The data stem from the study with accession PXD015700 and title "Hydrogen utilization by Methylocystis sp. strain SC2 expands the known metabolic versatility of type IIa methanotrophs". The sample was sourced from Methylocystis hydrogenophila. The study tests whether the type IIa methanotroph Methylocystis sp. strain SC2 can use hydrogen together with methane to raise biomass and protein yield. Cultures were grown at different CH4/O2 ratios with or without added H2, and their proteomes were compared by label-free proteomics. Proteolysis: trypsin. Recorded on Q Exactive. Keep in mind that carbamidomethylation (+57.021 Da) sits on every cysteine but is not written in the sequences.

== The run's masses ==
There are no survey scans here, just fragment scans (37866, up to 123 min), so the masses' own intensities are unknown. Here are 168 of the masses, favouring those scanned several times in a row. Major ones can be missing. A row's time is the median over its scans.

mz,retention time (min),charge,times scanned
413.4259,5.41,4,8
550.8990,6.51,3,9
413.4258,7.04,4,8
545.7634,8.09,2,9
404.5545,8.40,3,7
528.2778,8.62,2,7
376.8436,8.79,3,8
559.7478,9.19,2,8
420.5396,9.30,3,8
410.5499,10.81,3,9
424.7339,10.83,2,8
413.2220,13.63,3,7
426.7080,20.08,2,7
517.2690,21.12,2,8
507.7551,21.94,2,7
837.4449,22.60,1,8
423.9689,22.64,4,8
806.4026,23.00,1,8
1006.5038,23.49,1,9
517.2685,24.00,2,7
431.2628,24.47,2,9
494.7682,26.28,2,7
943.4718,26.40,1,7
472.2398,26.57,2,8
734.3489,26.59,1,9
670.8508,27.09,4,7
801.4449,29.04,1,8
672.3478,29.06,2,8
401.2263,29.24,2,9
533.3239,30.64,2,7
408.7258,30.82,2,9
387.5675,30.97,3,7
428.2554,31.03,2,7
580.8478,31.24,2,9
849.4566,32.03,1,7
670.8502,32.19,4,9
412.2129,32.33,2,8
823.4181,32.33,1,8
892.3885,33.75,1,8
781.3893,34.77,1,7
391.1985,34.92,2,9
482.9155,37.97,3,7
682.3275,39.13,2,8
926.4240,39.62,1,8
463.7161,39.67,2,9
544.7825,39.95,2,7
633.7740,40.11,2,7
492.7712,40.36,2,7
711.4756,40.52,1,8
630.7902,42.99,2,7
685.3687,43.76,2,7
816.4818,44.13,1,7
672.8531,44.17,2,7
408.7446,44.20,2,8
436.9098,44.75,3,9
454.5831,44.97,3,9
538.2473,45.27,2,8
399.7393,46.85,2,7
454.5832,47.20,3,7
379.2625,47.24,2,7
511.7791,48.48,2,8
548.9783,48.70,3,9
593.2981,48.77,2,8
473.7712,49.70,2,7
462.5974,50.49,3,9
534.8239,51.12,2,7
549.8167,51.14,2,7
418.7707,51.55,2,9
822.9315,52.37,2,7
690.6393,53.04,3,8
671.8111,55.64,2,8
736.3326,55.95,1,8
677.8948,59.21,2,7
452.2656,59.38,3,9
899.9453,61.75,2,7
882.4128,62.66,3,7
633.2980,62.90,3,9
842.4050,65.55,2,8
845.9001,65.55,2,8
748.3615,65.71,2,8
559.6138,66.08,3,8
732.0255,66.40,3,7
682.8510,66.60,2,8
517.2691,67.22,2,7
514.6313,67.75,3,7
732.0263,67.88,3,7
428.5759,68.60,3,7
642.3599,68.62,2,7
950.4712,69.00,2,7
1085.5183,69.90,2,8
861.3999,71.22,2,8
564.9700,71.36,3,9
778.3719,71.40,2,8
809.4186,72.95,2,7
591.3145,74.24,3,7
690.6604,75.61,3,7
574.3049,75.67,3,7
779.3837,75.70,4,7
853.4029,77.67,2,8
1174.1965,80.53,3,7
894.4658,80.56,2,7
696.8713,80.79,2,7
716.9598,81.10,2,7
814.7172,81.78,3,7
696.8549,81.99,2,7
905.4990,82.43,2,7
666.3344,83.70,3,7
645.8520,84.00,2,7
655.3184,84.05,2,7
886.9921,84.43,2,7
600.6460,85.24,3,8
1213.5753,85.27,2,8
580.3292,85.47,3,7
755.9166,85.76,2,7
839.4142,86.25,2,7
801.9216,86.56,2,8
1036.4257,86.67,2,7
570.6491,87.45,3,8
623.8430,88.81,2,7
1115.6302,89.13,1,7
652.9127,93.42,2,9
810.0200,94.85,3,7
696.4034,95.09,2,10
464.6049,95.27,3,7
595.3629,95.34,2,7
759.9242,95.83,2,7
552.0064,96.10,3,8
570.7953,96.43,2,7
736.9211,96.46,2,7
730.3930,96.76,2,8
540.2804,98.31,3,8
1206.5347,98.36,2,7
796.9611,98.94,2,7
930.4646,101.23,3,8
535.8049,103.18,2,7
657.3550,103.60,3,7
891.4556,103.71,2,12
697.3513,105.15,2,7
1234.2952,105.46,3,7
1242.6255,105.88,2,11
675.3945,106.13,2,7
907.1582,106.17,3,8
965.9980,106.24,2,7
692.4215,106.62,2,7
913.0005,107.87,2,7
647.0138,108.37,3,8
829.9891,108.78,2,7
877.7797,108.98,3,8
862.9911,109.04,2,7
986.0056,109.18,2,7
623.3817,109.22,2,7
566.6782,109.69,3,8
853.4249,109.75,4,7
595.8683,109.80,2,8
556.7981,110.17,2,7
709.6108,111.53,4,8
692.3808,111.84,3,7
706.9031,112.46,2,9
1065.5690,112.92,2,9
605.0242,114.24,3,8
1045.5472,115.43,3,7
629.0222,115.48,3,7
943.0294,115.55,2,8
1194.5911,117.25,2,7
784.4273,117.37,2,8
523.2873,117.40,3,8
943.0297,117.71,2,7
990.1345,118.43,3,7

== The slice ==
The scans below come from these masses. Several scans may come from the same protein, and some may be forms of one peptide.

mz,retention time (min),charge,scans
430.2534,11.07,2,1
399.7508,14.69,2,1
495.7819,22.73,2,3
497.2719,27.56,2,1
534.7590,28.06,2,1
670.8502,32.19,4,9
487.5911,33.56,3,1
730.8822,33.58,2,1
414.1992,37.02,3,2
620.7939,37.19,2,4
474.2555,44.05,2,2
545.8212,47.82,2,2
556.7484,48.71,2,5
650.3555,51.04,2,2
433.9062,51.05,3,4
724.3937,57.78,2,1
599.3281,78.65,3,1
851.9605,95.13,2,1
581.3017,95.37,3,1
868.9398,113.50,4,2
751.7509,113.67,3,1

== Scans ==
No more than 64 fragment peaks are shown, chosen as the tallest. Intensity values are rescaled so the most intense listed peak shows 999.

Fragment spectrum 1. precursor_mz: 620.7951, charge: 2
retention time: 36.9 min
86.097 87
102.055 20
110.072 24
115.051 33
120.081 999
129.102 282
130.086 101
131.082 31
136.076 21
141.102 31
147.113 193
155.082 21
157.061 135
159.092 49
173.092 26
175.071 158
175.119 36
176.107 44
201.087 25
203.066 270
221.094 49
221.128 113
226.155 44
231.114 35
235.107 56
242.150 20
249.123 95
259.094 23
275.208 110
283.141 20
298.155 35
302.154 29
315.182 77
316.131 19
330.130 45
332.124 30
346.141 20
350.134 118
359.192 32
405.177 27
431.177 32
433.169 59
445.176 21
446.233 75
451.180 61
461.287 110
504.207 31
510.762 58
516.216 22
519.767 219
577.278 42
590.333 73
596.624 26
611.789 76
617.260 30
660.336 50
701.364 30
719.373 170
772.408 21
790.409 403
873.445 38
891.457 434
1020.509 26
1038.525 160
Peptide: unknown

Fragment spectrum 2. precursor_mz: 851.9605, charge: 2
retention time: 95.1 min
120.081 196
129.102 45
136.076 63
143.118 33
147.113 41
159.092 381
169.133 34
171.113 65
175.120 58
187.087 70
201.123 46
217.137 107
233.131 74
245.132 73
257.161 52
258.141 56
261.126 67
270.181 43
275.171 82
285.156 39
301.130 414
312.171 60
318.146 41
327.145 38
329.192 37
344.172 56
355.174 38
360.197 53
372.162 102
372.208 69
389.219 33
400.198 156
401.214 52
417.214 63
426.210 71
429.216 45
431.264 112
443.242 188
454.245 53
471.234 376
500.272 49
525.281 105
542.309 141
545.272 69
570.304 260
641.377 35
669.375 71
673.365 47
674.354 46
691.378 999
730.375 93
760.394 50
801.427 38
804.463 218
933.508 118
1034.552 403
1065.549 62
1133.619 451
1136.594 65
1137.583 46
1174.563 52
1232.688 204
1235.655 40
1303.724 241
Peptide: GGWVAVVTEIPYGVQK, 99%
Source protein: DNA topoisomerase 4 subunit A (gyrA_2, A0A9W6LT48, Methylocystis echinoides)
Fragment matches: 129.10 is y1-H2O, 136.08 is immonium Y, 143.12 is internal VA-CO, 147.11 is y1, 159.09 is immonium W, 171.11 is internal VA, 201.12 is internal VT, 257.16 is y2-H2O, 261.13 is internal PY, 270.18 is internal VAV, 275.17 is y2, 285.16 is internal GVQ, 301.13 is b3, 318.15 is internal PYG, 400.20 is b4, 417.21 is internal PYGV, 431.26 is y4, 443.24 is a5, 471.23 is b5, 542.31 is a6, 545.27 is internal PYGVQ, 570.30 is b6, 641.38 is a7, 669.38 is b7, 674.35 is y6-NH3, 691.38 is y6, 804.46 is y7, 933.51 is y8, 1034.55 is y9, 1133.62 is y10, 1232.69 is y11, 1303.72 is y12

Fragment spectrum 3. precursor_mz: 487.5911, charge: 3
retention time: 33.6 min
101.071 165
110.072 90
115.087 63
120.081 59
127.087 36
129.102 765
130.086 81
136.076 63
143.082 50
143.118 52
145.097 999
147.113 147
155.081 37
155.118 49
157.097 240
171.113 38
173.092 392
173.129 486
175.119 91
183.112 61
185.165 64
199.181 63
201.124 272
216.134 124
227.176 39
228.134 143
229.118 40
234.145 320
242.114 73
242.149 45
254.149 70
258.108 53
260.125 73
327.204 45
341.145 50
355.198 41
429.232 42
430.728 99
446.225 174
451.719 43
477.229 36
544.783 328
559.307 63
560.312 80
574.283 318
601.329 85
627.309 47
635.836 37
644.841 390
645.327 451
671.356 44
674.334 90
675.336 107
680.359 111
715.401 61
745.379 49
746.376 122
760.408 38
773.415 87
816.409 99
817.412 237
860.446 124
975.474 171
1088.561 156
Peptide: TASILDSKAPNESK, 99%
Source protein: Uncharacterized protein (EHO51_06945, A0A3G8M5W6, Methylocystis rosea)
Fragment matches: 129.10 is y1-H2O, 130.09 is y1-NH3, 145.10 is a2, 147.11 is y1, 155.08 is b2-H2O, 173.09 is b2, 173.13 is internal SI-CO, 183.11 is internal SI-H2O, 199.18 is internal IL-CO, 201.12 is internal SI, 216.13 is y2-H2O, 227.18 is internal IL, 229.12 is internal LD, 234.15 is y2, 242.11 is b3-H2O, 260.13 is b3, 341.15 is internal PNE, 355.20 is b4-H2O, 429.23 is internal SILD, 430.73 is y8 2+, 477.23 is y4, 544.78 is y10 2+, 574.28 is y5, 627.31 is y6-H2O, 635.84 is y12-H2O 2+, 644.84 is y12 2+, 671.36 is y13-H2O 2+, 680.36 is y13 2+, 773.42 is y7, 860.45 is y8, 975.47 is y9, 1088.56 is y10

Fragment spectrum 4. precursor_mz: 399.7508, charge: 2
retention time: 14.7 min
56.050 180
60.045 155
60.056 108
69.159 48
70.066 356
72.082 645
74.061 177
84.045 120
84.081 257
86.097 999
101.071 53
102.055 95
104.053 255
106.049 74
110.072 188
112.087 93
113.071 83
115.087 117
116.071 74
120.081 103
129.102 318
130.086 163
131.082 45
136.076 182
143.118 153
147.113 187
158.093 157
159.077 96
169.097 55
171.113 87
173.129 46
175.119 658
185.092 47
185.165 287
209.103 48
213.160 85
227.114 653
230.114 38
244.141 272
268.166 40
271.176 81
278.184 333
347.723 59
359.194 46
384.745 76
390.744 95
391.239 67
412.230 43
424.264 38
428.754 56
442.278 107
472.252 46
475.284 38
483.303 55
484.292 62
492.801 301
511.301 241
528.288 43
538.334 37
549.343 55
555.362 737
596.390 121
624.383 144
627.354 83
Peptide: SRPAVIR, 90%
Source protein: Thiol:disulfide oxidoreductase (EHO51_08245, A0A3G8M432, Methylocystis rosea)
Fragment matches: 60.05 is a1, 70.07 is immonium P, 72.08 is immonium V, 86.10 is immonium L/I, 112.09 is immonium R-NH3, 143.12 is internal AV-CO, 158.09 is y1-NH3, 169.10 is internal PA, 171.11 is internal AV, 175.12 is y1, 185.17 is internal VI-CO, 213.16 is internal VI, 227.11 is b2-NH3, 244.14 is b2, 268.17 is internal PAV, 271.18 is y2-NH3, 278.18 is y5 2+, 347.72 is y6-NH3 2+, 390.74 is precursor-H2O 2+, 391.24 is precursor-NH3 2+, 412.23 is b4, 424.26 is internal RPAV, 483.30 is a5, 511.30 is b5, 538.33 is y5-NH3, 555.36 is y5, 596.39 is a6, 624.38 is b6

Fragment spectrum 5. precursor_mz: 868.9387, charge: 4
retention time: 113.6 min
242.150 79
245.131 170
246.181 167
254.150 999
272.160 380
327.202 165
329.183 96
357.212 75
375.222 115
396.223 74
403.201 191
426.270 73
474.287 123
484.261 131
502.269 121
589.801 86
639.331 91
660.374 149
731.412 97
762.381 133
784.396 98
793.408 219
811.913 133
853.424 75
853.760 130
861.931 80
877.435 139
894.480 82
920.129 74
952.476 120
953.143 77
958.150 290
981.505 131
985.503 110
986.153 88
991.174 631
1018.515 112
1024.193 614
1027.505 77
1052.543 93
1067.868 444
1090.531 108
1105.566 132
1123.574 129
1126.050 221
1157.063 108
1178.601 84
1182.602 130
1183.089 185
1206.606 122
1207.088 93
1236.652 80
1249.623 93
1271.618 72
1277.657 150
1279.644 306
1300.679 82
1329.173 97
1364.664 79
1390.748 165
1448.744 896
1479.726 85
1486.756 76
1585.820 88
Peptide: GTLMVVNTVGHLAEAAWHHPDIAASYAWVEVK, 99%
Source protein: 4a-hydroxytetrahydrobiopterin dehydratase (EHO51_01960, A0A3G8M384, Methylocystis rosea)
Fragment matches: 245.13 is internal LM, 246.18 is y2, 254.15 is b3-H2O, 272.16 is b3, 357.21 is y3-H2O, 375.22 is y3, 403.20 is b4, 474.29 is y4, 484.26 is b5-H2O, 502.27 is b5, 660.37 is y5, 731.41 is y6, 784.40 is y14-H2O 2+, 793.41 is y14 2+, 853.42 is y23 3+, 853.76 is y23 3+ 13C, 861.93 is y15 2+, 877.44 is y7-NH3, 894.48 is y7, 920.13 is y25 3+, 958.15 is y26 3+, 981.51 is y8, 991.17 is y27 3+, 1024.19 is y28 3+, 1052.54 is y9, 1067.87 is y29 3+, 1090.53 is y19 2+, 1105.57 is y30 3+, 1123.57 is y10, 1126.05 is y20 2+, 1182.60 is y21 2+, 1236.65 is y11, 1279.64 is y23 2+, 1329.17 is y24 2+, 1448.74 is y13, 1585.82 is y14

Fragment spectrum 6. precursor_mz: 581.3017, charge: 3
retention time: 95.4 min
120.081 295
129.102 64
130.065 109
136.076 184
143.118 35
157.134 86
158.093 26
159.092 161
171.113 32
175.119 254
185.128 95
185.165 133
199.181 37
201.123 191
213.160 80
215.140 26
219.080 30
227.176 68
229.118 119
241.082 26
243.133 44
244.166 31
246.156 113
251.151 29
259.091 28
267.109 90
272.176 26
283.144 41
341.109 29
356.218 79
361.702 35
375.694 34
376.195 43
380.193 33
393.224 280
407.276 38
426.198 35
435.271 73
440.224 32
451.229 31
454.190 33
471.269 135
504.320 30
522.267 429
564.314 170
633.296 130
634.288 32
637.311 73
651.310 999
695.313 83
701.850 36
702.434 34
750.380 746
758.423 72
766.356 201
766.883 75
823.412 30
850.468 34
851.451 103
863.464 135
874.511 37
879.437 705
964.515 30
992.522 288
Peptide: IALHEWEIVEEFAR, 99%
Source protein: Aminoacyl-tRNA hydrolase (EHO51_06930, A0A3G8M443, Methylocystis rosea)
Fragment matches: 120.08 is immonium F, 157.13 is a2, 158.09 is y1-NH3, 159.09 is immonium W, 175.12 is y1, 185.13 is b2, 185.17 is internal IV-CO, 201.12 is internal VE-CO, 213.16 is internal IV, 215.14 is internal EI-CO, 229.12 is internal VE, 241.08 is internal EE-H2O, 243.13 is internal EI, 246.16 is y2, 251.15 is internal LH, 259.09 is internal EE, 267.11 is internal HE, 376.20 is y3-NH3, 380.19 is internal LHE, 393.22 is y3, 407.28 is a4, 435.27 is b4, 440.22 is b7 2+, 451.23 is internal ALHE, 522.27 is y4, 564.31 is b5, 633.30 is y5-H2O, 634.29 is y5-NH3, 651.31 is y5, 863.46 is y7, 879.44 is b7, 992.52 is b8

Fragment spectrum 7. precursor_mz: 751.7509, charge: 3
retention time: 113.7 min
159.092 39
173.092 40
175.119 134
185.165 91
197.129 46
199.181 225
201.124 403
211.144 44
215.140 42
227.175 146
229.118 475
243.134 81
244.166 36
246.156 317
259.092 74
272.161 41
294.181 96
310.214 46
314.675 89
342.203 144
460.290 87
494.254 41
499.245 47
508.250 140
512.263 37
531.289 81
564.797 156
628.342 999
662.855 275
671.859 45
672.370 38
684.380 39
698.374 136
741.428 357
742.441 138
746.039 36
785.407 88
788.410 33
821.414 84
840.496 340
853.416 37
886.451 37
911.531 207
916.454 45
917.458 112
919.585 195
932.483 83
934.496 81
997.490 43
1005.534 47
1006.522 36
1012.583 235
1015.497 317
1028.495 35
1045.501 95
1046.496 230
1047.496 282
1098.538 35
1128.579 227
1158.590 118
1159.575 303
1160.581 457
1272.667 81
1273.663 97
Peptide: IIDKDEATELLTAVLPGLDAR, 99%
Source protein: Penicillin-binding protein 2 (F7D13_14480, A0ABX6EM85, Methylocystis rosea)
Fragment matches: 173.09 is internal AT, 175.12 is y1, 197.13 is internal LT-H2O, 199.18 is a2, 201.12 is internal ID-CO, 211.14 is internal LP, 215.14 is internal LT, 227.18 is b2, 229.12 is internal ID, 243.13 is internal EL, 246.16 is y2, 272.16 is internal TAV, 310.21 is internal VLP, 314.68 is y6 2+, 342.20 is b3, 499.25 is b9-H2O 2+, 508.25 is b9 2+, 531.29 is y5, 564.80 is b10 2+, 628.34 is y6, 662.86 is b12-H2O 2+, 671.86 is b12 2+, 698.37 is b13-H2O 2+, 741.43 is y7, 785.41 is b7, 840.50 is y8, 886.45 is b8, 911.53 is y9, 997.49 is b9-H2O, 1005.53 is y19-NH3 2+, 1012.58 is y10, 1015.50 is b9, 1128.58 is b10

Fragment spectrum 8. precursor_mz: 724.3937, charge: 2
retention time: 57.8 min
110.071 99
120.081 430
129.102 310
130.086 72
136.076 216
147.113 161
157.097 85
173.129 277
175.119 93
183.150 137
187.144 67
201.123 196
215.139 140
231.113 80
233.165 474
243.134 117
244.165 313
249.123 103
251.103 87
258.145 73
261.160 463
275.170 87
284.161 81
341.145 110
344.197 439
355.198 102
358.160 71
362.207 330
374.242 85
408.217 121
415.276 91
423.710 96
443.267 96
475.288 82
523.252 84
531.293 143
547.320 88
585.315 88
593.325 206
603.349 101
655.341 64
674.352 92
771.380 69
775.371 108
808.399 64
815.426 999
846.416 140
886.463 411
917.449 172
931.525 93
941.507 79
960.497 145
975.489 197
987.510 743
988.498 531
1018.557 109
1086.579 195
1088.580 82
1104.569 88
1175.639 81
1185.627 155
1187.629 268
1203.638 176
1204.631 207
Peptide: LFTVTAPDQTVQK, 99%
Source protein: Putrescine-binding periplasmic protein (EHO51_05695, A0A3G8M548, Methylocystis rosea)
Fragment matches: 120.08 is immonium F, 129.10 is y1-H2O, 130.09 is y1-NH3, 147.11 is y1, 173.13 is internal TV-CO, 201.12 is internal TV, 231.11 is internal FT-H2O, 233.17 is a2, 249.12 is internal FT, 258.15 is y2-NH3, 261.16 is b2, 275.17 is y2, 341.15 is internal PDQ, 344.20 is b3-H2O, 362.21 is b3, 374.24 is y3, 408.22 is y7 2+, 443.27 is b4-H2O, 475.29 is y4, 585.32 is y11-H2O 2+, 603.35 is y5, 815.43 is y7, 886.46 is y8, 987.51 is y9, 1086.58 is y10, 1187.63 is y11

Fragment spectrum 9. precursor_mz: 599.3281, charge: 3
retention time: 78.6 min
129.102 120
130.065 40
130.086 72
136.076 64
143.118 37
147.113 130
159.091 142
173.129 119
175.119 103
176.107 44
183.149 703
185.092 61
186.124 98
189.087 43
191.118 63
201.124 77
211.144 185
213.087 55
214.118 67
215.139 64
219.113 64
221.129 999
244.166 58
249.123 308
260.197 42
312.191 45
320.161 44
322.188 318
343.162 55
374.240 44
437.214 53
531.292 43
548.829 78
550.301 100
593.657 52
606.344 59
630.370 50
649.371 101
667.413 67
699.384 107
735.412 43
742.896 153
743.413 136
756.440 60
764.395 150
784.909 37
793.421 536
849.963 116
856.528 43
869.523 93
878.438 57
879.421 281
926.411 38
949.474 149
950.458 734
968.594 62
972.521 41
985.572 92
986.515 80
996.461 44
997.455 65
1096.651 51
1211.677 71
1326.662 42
Peptide: PITSWDQVLRPENLK, 99%
Source protein: Putrescine-binding periplasmic protein (EHO51_05695, A0A3G8M548, Methylocystis rosea)
Fragment matches: 129.10 is y1-H2O, 130.09 is y1-NH3, 147.11 is y1, 159.09 is immonium W, 183.15 is a2, 211.14 is b2, 260.20 is y2, 312.19 is b3, 343.16 is internal DQV, 374.24 is y3, 548.83 is y9 2+, 593.66 is precursor-NH3 3+, 606.34 is y10 2+, 699.38 is y11 2+, 742.90 is y12 2+, 756.44 is y6, 784.91 is y13-NH3 2+, 793.42 is y13 2+, 849.96 is y14 2+, 869.52 is y7, 968.59 is y8, 1096.65 is y9, 1211.68 is y10

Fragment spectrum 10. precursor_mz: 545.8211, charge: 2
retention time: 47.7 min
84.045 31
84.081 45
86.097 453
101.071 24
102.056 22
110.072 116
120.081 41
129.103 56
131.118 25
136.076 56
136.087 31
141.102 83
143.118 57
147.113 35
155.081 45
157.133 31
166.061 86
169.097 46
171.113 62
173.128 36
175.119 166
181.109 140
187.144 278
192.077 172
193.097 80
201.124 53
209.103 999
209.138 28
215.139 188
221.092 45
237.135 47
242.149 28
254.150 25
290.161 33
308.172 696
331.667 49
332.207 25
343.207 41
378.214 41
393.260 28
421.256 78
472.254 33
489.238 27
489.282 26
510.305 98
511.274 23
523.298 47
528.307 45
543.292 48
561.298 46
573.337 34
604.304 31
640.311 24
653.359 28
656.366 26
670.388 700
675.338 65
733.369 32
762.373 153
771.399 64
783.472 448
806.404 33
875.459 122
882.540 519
Peptide: AHVLPGVLER, 99%
Source protein: Response regulator (EHO51_13880, A0A3G8MA89, Methylocystis rosea)
Fragment matches: 84.05 is immonium E-H2O, 86.10 is immonium L/I, 102.06 is immonium E, 110.07 is immonium H, 155.08 is internal PG, 175.12 is y1, 181.11 is a2, 209.10 is b2, 209.14 is internal HV-CO, 237.14 is internal HV, 254.15 is internal PGV, 290.16 is b3-H2O, 308.17 is b3, 393.26 is a4, 421.26 is b4, 510.31 is y9 2+, 573.34 is y5, 653.36 is y6-NH3, 670.39 is y6, 783.47 is y7, 882.54 is y8

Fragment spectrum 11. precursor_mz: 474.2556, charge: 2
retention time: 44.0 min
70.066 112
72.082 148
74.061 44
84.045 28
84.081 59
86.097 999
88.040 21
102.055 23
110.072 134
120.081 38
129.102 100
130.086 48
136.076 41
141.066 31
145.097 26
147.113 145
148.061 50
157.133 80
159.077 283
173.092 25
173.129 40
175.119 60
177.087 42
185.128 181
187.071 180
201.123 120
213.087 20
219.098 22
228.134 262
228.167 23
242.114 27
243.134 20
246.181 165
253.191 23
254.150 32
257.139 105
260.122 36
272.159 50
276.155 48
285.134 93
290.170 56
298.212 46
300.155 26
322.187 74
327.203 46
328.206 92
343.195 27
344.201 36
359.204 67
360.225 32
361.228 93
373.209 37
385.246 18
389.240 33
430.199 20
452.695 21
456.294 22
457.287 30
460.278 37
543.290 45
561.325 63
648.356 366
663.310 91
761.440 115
Peptide: DAISTALEK, 99%
Source protein: Response regulator (EHO51_13880, A0A3G8MA89, Methylocystis rosea)
Fragment matches: 74.06 is immonium T, 84.05 is immonium E-H2O, 84.08 is immonium K-NH3, 86.10 is immonium L/I, 88.04 is a1, 102.06 is immonium E, 129.10 is y1-H2O, 130.09 is y1-NH3, 145.10 is internal TA-CO, 147.11 is y1, 157.13 is internal AI-CO, 159.08 is a2, 173.09 is internal TA, 173.13 is internal IS-CO, 185.13 is internal AI, 187.07 is b2, 201.12 is internal IS, 242.11 is internal STA-H2O, 243.13 is internal LE, 260.12 is internal STA, 272.16 is a3, 276.16 is y2, 300.16 is b3, 373.21 is internal AIST, 389.24 is y3, 460.28 is y4, 561.33 is y5, 648.36 is y6, 761.44 is y7

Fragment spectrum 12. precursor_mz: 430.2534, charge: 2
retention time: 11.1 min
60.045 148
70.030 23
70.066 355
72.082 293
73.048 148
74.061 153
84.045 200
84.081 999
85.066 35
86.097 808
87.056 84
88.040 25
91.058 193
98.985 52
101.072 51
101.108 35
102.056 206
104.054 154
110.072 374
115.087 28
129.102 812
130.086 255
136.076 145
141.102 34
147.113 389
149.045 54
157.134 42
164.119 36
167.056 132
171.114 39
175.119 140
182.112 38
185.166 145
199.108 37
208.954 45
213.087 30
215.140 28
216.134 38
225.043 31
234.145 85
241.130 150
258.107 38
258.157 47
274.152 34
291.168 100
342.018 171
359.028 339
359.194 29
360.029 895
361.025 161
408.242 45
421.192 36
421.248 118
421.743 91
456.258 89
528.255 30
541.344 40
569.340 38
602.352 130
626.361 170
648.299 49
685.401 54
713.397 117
Peptide: TRPTLGSK, 99%
Source protein: Aminoacyl-tRNA hydrolase (EHO51_06930, A0A3G8M443, Methylocystis rosea)
Fragment matches: 60.05 is immonium S, 70.07 is immonium P, 74.06 is a1, 84.08 is immonium K-NH3, 86.10 is immonium L/I, 101.11 is immonium K, 129.10 is y1-H2O, 130.09 is y1-NH3, 147.11 is y1, 216.13 is y2-H2O, 234.15 is y2, 241.13 is b2-NH3, 258.16 is b2, 291.17 is y3, 359.19 is internal TLGS, 421.25 is precursor-H2O 2+, 421.74 is precursor-NH3 2+, 456.26 is b4, 541.34 is a5, 569.34 is b5, 602.35 is y6, 626.36 is b6, 685.40 is a7, 713.40 is b7

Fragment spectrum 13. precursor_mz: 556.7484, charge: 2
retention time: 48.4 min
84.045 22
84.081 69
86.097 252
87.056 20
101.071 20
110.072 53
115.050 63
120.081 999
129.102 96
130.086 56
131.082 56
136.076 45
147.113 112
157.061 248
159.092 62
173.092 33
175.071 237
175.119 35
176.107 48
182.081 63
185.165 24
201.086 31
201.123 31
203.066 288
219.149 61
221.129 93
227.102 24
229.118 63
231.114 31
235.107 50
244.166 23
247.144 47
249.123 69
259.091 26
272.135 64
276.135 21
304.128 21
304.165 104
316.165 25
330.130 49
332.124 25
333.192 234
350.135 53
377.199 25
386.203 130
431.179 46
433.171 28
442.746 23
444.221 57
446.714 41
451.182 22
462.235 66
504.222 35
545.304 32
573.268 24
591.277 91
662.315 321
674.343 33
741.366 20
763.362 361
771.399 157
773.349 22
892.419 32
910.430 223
Peptide: not identified

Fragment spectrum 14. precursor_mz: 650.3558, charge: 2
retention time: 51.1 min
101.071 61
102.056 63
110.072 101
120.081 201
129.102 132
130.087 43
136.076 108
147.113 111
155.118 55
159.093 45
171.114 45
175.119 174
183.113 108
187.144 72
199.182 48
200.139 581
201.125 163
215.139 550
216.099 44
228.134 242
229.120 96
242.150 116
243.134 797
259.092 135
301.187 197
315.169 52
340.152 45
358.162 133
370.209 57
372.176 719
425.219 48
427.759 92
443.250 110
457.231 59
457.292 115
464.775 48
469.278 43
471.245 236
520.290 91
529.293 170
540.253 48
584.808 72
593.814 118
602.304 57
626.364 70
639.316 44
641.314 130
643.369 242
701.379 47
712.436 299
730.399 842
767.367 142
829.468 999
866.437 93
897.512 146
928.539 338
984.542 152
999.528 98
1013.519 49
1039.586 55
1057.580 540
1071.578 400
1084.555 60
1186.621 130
Peptide: IEEVVSWRPGK, 99%
Source protein: 4a-hydroxytetrahydrobiopterin dehydratase (EHO51_01960, A0A3G8M384, Methylocystis rosea)
Fragment matches: 102.06 is immonium E, 129.10 is y1-H2O, 130.09 is y1-NH3, 147.11 is y1, 159.09 is immonium W, 201.13 is internal EV-CO, 215.14 is a2, 229.12 is internal EV, 243.13 is b2, 259.09 is internal EE, 301.19 is y3, 340.15 is internal EEV-H2O, 358.16 is internal EEV, 372.18 is b3, 443.25 is a4, 457.23 is internal EEVV, 457.29 is y4, 464.78 is y8 2+, 471.25 is b4, 520.29 is y9-H2O 2+, 529.29 is y9 2+, 584.81 is y10-H2O 2+, 593.81 is y10 2+, 643.37 is y5, 730.40 is y6, 829.47 is y7, 928.54 is y8, 999.53 is b8, 1057.58 is y9, 1186.62 is y10

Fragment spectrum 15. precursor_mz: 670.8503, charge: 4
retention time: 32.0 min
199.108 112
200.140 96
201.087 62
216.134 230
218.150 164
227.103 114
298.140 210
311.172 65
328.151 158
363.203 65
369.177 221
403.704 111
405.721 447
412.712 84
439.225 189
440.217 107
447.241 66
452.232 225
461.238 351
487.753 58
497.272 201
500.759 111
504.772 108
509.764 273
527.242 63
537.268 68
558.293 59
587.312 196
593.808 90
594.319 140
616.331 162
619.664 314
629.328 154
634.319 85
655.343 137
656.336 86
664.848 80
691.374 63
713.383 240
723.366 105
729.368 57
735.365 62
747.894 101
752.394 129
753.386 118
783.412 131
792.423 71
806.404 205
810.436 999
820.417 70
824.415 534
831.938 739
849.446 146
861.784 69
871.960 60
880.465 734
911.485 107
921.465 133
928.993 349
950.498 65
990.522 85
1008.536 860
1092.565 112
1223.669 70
Peptide: no peptide assigned

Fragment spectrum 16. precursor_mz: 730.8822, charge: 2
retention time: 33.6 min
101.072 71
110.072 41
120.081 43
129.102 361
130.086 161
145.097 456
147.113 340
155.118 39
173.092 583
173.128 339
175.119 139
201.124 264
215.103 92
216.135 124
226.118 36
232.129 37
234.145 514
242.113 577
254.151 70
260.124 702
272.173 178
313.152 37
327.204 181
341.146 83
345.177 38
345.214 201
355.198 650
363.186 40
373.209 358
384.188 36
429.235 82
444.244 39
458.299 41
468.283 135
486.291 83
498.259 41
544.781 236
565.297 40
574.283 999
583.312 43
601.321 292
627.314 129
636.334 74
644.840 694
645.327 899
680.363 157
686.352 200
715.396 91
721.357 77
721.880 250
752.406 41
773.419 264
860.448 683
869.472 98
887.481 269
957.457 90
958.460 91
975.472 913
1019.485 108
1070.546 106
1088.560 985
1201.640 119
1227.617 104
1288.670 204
The same neutral mass as scan 3, at another charge and at about the same time. Shared peaks include that scan's y5, y7, y8, y9, y10, y10 2+, y12 2+ and y13 2+.
Peptide: TASILDSKAPNESK, 99%
Source protein: Uncharacterized protein (EHO51_06945, A0A3G8M5W6, Methylocystis rosea)
Fragment matches: 129.10 is y1-H2O, 130.09 is y1-NH3, 145.10 is a2, 147.11 is y1, 173.09 is b2, 173.13 is internal SI-CO, 201.12 is internal SI, 216.14 is y2-H2O, 232.13 is a3, 234.15 is y2, 242.11 is b3-H2O, 260.12 is b3, 341.15 is internal PNE, 345.18 is y3-H2O, 345.21 is a4, 355.20 is b4-H2O, 363.19 is y3, 373.21 is b4, 429.24 is internal SILD, 444.24 is b9 2+, 458.30 is a5, 468.28 is b5-H2O, 486.29 is b5, 544.78 is y10 2+, 574.28 is y5, 583.31 is b6-H2O, 601.32 is b6, 627.31 is y6-H2O, 636.33 is y12-NH3 2+, 644.84 is y12 2+, 645.33 is y6, 680.36 is y13 2+, 721.88 is precursor-H2O 2+, 773.42 is y7, 860.45 is y8, 869.47 is b9-H2O, 887.48 is b9, 957.46 is y9-H2O, 958.46 is y9-NH3, 975.47 is y9, 1070.55 is y10-H2O, 1088.56 is y10, 1201.64 is y11, 1227.62 is b12, 1288.67 is y12

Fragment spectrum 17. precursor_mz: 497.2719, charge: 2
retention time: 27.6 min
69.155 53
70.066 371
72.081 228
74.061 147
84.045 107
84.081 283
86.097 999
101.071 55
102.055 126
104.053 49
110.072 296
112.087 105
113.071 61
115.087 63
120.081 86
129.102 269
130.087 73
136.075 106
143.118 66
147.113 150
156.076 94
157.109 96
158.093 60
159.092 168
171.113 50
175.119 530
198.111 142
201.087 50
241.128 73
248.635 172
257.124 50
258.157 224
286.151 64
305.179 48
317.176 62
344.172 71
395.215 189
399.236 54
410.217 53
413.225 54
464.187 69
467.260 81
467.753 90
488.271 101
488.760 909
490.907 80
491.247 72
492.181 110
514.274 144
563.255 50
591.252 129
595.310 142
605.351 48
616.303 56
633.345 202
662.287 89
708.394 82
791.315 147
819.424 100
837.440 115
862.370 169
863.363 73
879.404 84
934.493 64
Peptide: RELPHWR, 95%
Source protein: a variant or close relative of 4a-hydroxytetrahydrobiopterin dehydratase (EHO51_01960, A0A3G8M384, Methylocystis rosea)
Fragment matches: 70.07 is immonium P, 84.05 is immonium E-H2O, 86.10 is immonium L/I, 102.06 is immonium E, 110.07 is immonium H, 112.09 is immonium R-NH3, 157.11 is y1-H2O, 158.09 is y1-NH3, 159.09 is immonium W, 175.12 is y1, 258.16 is a2, 286.15 is b2, 317.18 is b5 2+, 344.17 is y2-NH3, 399.24 is b3, 410.22 is b6 2+, 488.27 is precursor-H2O 2+, 488.76 is precursor-NH3 2+, 595.31 is y4, 605.35 is a5, 633.35 is b5, 708.39 is y5, 819.42 is b6, 837.44 is y6

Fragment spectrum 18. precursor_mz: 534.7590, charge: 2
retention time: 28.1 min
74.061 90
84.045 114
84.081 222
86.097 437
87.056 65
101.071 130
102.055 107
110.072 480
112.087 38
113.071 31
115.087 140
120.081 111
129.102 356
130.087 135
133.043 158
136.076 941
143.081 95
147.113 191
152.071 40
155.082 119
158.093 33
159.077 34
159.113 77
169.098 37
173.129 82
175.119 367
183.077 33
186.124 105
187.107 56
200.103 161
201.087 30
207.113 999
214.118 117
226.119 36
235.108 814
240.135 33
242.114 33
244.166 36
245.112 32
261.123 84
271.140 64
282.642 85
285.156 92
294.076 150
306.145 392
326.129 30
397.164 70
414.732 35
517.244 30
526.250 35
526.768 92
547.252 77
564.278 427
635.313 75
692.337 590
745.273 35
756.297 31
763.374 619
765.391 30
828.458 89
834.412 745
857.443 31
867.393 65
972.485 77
Peptide: AYAAGAPYER, 99%
Source protein: Thiol:disulfide oxidoreductase (EHO51_08245, A0A3G8M432, Methylocystis rosea)
Fragment matches: 84.05 is immonium E-H2O, 102.06 is immonium E, 112.09 is immonium R-NH3, 115.09 is internal AA-CO, 136.08 is immonium Y, 143.08 is internal AA, 158.09 is y1-NH3, 169.10 is internal AP, 175.12 is y1, 200.10 is internal AAG, 207.11 is a2, 226.12 is internal GAP, 235.11 is b2, 261.12 is internal PY, 271.14 is internal AAGA, 306.15 is b3, 526.25 is precursor-NH3 2+, 547.25 is y4-NH3, 564.28 is y4, 635.31 is y5, 692.34 is y6, 763.37 is y7, 834.41 is y8

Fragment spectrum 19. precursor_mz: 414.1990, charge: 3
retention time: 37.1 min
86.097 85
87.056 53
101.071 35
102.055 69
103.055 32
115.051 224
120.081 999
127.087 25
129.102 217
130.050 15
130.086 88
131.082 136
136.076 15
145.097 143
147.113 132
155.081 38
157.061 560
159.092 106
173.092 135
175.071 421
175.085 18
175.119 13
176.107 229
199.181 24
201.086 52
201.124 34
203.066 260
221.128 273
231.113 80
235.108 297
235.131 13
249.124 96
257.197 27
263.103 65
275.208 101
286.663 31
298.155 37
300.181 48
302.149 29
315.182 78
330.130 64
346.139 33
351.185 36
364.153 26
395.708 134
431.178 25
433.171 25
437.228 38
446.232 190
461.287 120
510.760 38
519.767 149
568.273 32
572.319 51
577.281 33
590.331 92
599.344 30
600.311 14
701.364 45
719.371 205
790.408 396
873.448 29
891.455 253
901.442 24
Peptide: unknown

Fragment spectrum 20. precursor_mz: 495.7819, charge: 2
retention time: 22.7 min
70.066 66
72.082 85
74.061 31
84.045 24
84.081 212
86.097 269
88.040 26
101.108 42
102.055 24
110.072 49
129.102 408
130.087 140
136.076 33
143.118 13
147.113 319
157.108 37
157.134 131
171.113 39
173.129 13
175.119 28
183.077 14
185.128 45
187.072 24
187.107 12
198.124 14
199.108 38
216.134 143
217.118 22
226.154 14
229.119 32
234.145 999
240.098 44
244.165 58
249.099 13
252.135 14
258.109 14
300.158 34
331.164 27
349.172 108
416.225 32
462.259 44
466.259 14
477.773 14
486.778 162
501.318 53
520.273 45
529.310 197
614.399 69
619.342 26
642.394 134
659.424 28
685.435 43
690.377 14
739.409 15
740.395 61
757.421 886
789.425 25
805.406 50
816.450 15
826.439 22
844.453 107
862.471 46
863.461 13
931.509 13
Peptide: RTASILDSK, 99%
Source protein: Uncharacterized protein (EHO51_06945, A0A3G8M5W6, Methylocystis rosea)
Fragment matches: 74.06 is immonium T, 84.08 is immonium K-NH3, 86.10 is immonium L/I, 88.04 is immonium D, 101.11 is immonium K, 129.10 is y1-H2O, 130.09 is y1-NH3, 147.11 is y1, 216.13 is y2-H2O, 217.12 is y2-NH3, 229.12 is internal LD, 234.15 is y2, 331.16 is y3-H2O, 349.17 is y3, 416.23 is b4, 462.26 is y4, 486.78 is precursor-H2O 2+, 501.32 is a5, 529.31 is b5, 614.40 is a6, 642.39 is b6, 739.41 is b7-H2O, 740.40 is b7-NH3, 757.42 is b7, 816.45 is y8-H2O, 826.44 is b8-H2O, 844.45 is b8

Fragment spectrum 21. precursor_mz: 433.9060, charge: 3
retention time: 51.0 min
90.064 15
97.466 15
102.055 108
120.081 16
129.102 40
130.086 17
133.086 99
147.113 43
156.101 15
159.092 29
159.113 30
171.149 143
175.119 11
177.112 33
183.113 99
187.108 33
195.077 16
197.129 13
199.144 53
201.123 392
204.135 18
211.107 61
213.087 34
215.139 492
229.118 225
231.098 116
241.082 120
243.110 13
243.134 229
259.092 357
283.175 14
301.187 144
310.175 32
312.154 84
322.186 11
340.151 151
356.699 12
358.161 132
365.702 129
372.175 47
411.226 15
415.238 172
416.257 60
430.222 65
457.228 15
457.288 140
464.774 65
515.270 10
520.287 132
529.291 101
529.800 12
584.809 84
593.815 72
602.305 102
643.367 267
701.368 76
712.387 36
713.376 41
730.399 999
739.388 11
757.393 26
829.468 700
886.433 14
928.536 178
The same neutral mass as scan 14, at another charge and at about the same time. Shared peaks include that scan's y4, y5, y6, y7, y8, y8 2+, y9 2+ and y10 2+.
Peptide: IEEVVSWRPGK, 99%
Source protein: 4a-hydroxytetrahydrobiopterin dehydratase (EHO51_01960, A0A3G8M384, Methylocystis rosea)
Fragment matches: 102.06 is immonium E, 129.10 is y1-H2O, 130.09 is y1-NH3, 147.11 is y1, 159.09 is immonium W, 171.15 is internal VV-CO, 187.11 is y2-NH3, 199.14 is internal VV, 201.12 is internal EV-CO, 204.14 is y2, 211.11 is internal EV-H2O, 215.14 is a2, 229.12 is internal EV, 231.10 is internal EE-CO, 241.08 is internal EE-H2O, 243.13 is b2, 259.09 is internal EE, 283.18 is y3-H2O, 301.19 is y3, 322.19 is y5 2+, 340.15 is internal EEV-H2O, 356.70 is y6-H2O 2+, 358.16 is internal EEV, 365.70 is y6 2+, 372.18 is b3, 415.24 is y7 2+, 430.22 is internal SWR, 457.23 is internal EEVV, 457.29 is y4, 464.77 is y8 2+, 520.29 is y9-H2O 2+, 529.29 is y9 2+, 584.81 is y10-H2O 2+, 593.82 is y10 2+, 643.37 is y5, 712.39 is y6-H2O, 713.38 is y6-NH3, 730.40 is y6, 829.47 is y7, 928.54 is y8

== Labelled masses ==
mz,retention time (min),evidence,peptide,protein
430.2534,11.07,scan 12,TRPTLGSK,Aminoacyl-tRNA hydrolase (A0A3G8M443)
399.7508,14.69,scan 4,SRPAVIR,Thiol:disulfide oxidoreductase (A0A3G8M432)
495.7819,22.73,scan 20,RTASILDSK,Uncharacterized protein (A0A3G8M5W6)
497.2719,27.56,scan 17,RELPHWR,a variant or close relative of 4a-hydroxytetrahydrobiopterin dehydratase (A0A3G8M384)
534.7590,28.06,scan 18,AYAAGAPYER,Thiol:disulfide oxidoreductase (A0A3G8M432)
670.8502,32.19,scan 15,not assigned,-
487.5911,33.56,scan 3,TASILDSKAPNESK,Uncharacterized protein (A0A3G8M5W6)
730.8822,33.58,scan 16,TASILDSKAPNESK,Uncharacterized protein (A0A3G8M5W6)
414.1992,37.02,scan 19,not assigned,-
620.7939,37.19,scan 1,not assigned,-
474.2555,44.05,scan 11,DAISTALEK,Response regulator (A0A3G8MA89)
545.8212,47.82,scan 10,AHVLPGVLER,Response regulator (A0A3G8MA89)
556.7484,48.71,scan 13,not assigned,-
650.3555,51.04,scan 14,IEEVVSWRPGK,4a-hydroxytetrahydrobiopterin dehydratase (A0A3G8M384)
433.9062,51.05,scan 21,IEEVVSWRPGK,4a-hydroxytetrahydrobiopterin dehydratase (A0A3G8M384)
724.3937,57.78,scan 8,LFTVTAPDQTVQK,Putrescine-binding periplasmic protein (A0A3G8M548)
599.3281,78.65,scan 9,PITSWDQVLRPENLK,Putrescine-binding periplasmic protein (A0A3G8M548)
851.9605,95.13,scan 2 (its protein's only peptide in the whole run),GGWVAVVTEIPYGVQK,DNA topoisomerase 4 subunit A (A0A9W6LT48) (rests on one peptide)
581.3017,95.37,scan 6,IALHEWEIVEEFAR,Aminoacyl-tRNA hydrolase (A0A3G8M443)
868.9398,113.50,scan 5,GTLMVVNTVGHLAEAAWHHPDIAASYAWVEVK,4a-hydroxytetrahydrobiopterin dehydratase (A0A3G8M384)
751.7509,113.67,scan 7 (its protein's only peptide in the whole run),IIDKDEATELLTAVLPGLDAR,Penicillin-binding protein 2 (A0ABX6EM85) (rests on one peptide)

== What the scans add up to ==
- Scans 3, 16 and 20: 2 peptides of Uncharacterized protein (EHO51_06945, A0A3G8M5W6, Methylocystis rosea). These scans cover residues 103-117 of its 164 residues.
- Scans 4 and 18: 2 peptides of Thiol:disulfide oxidoreductase (EHO51_08245, A0A3G8M432, Methylocystis rosea). These scans cover residues 194-210 of its 234 residues.
- Scans 5, 14, 17 and 21: 3 peptides of 4a-hydroxytetrahydrobiopterin dehydratase (EHO51_01960, A0A3G8M384, Methylocystis rosea) or of its close relatives.
- Scans 6 and 12: 2 peptides of Aminoacyl-tRNA hydrolase (EHO51_06930, A0A3G8M443, Methylocystis rosea). These scans cover residues 8-21 and 110-117 of its 141 residues.
- Scans 8 and 9: 2 peptides of Putrescine-binding periplasmic protein (EHO51_05695, A0A3G8M548, Methylocystis rosea). These scans cover residues 148-162 and 336-348 of its 361 residues.
- Scans 10 and 11: 2 peptides of Response regulator (EHO51_13880, A0A3G8MA89, Methylocystis rosea). These scans cover residues 63-72 and 105-113 of its 124 residues.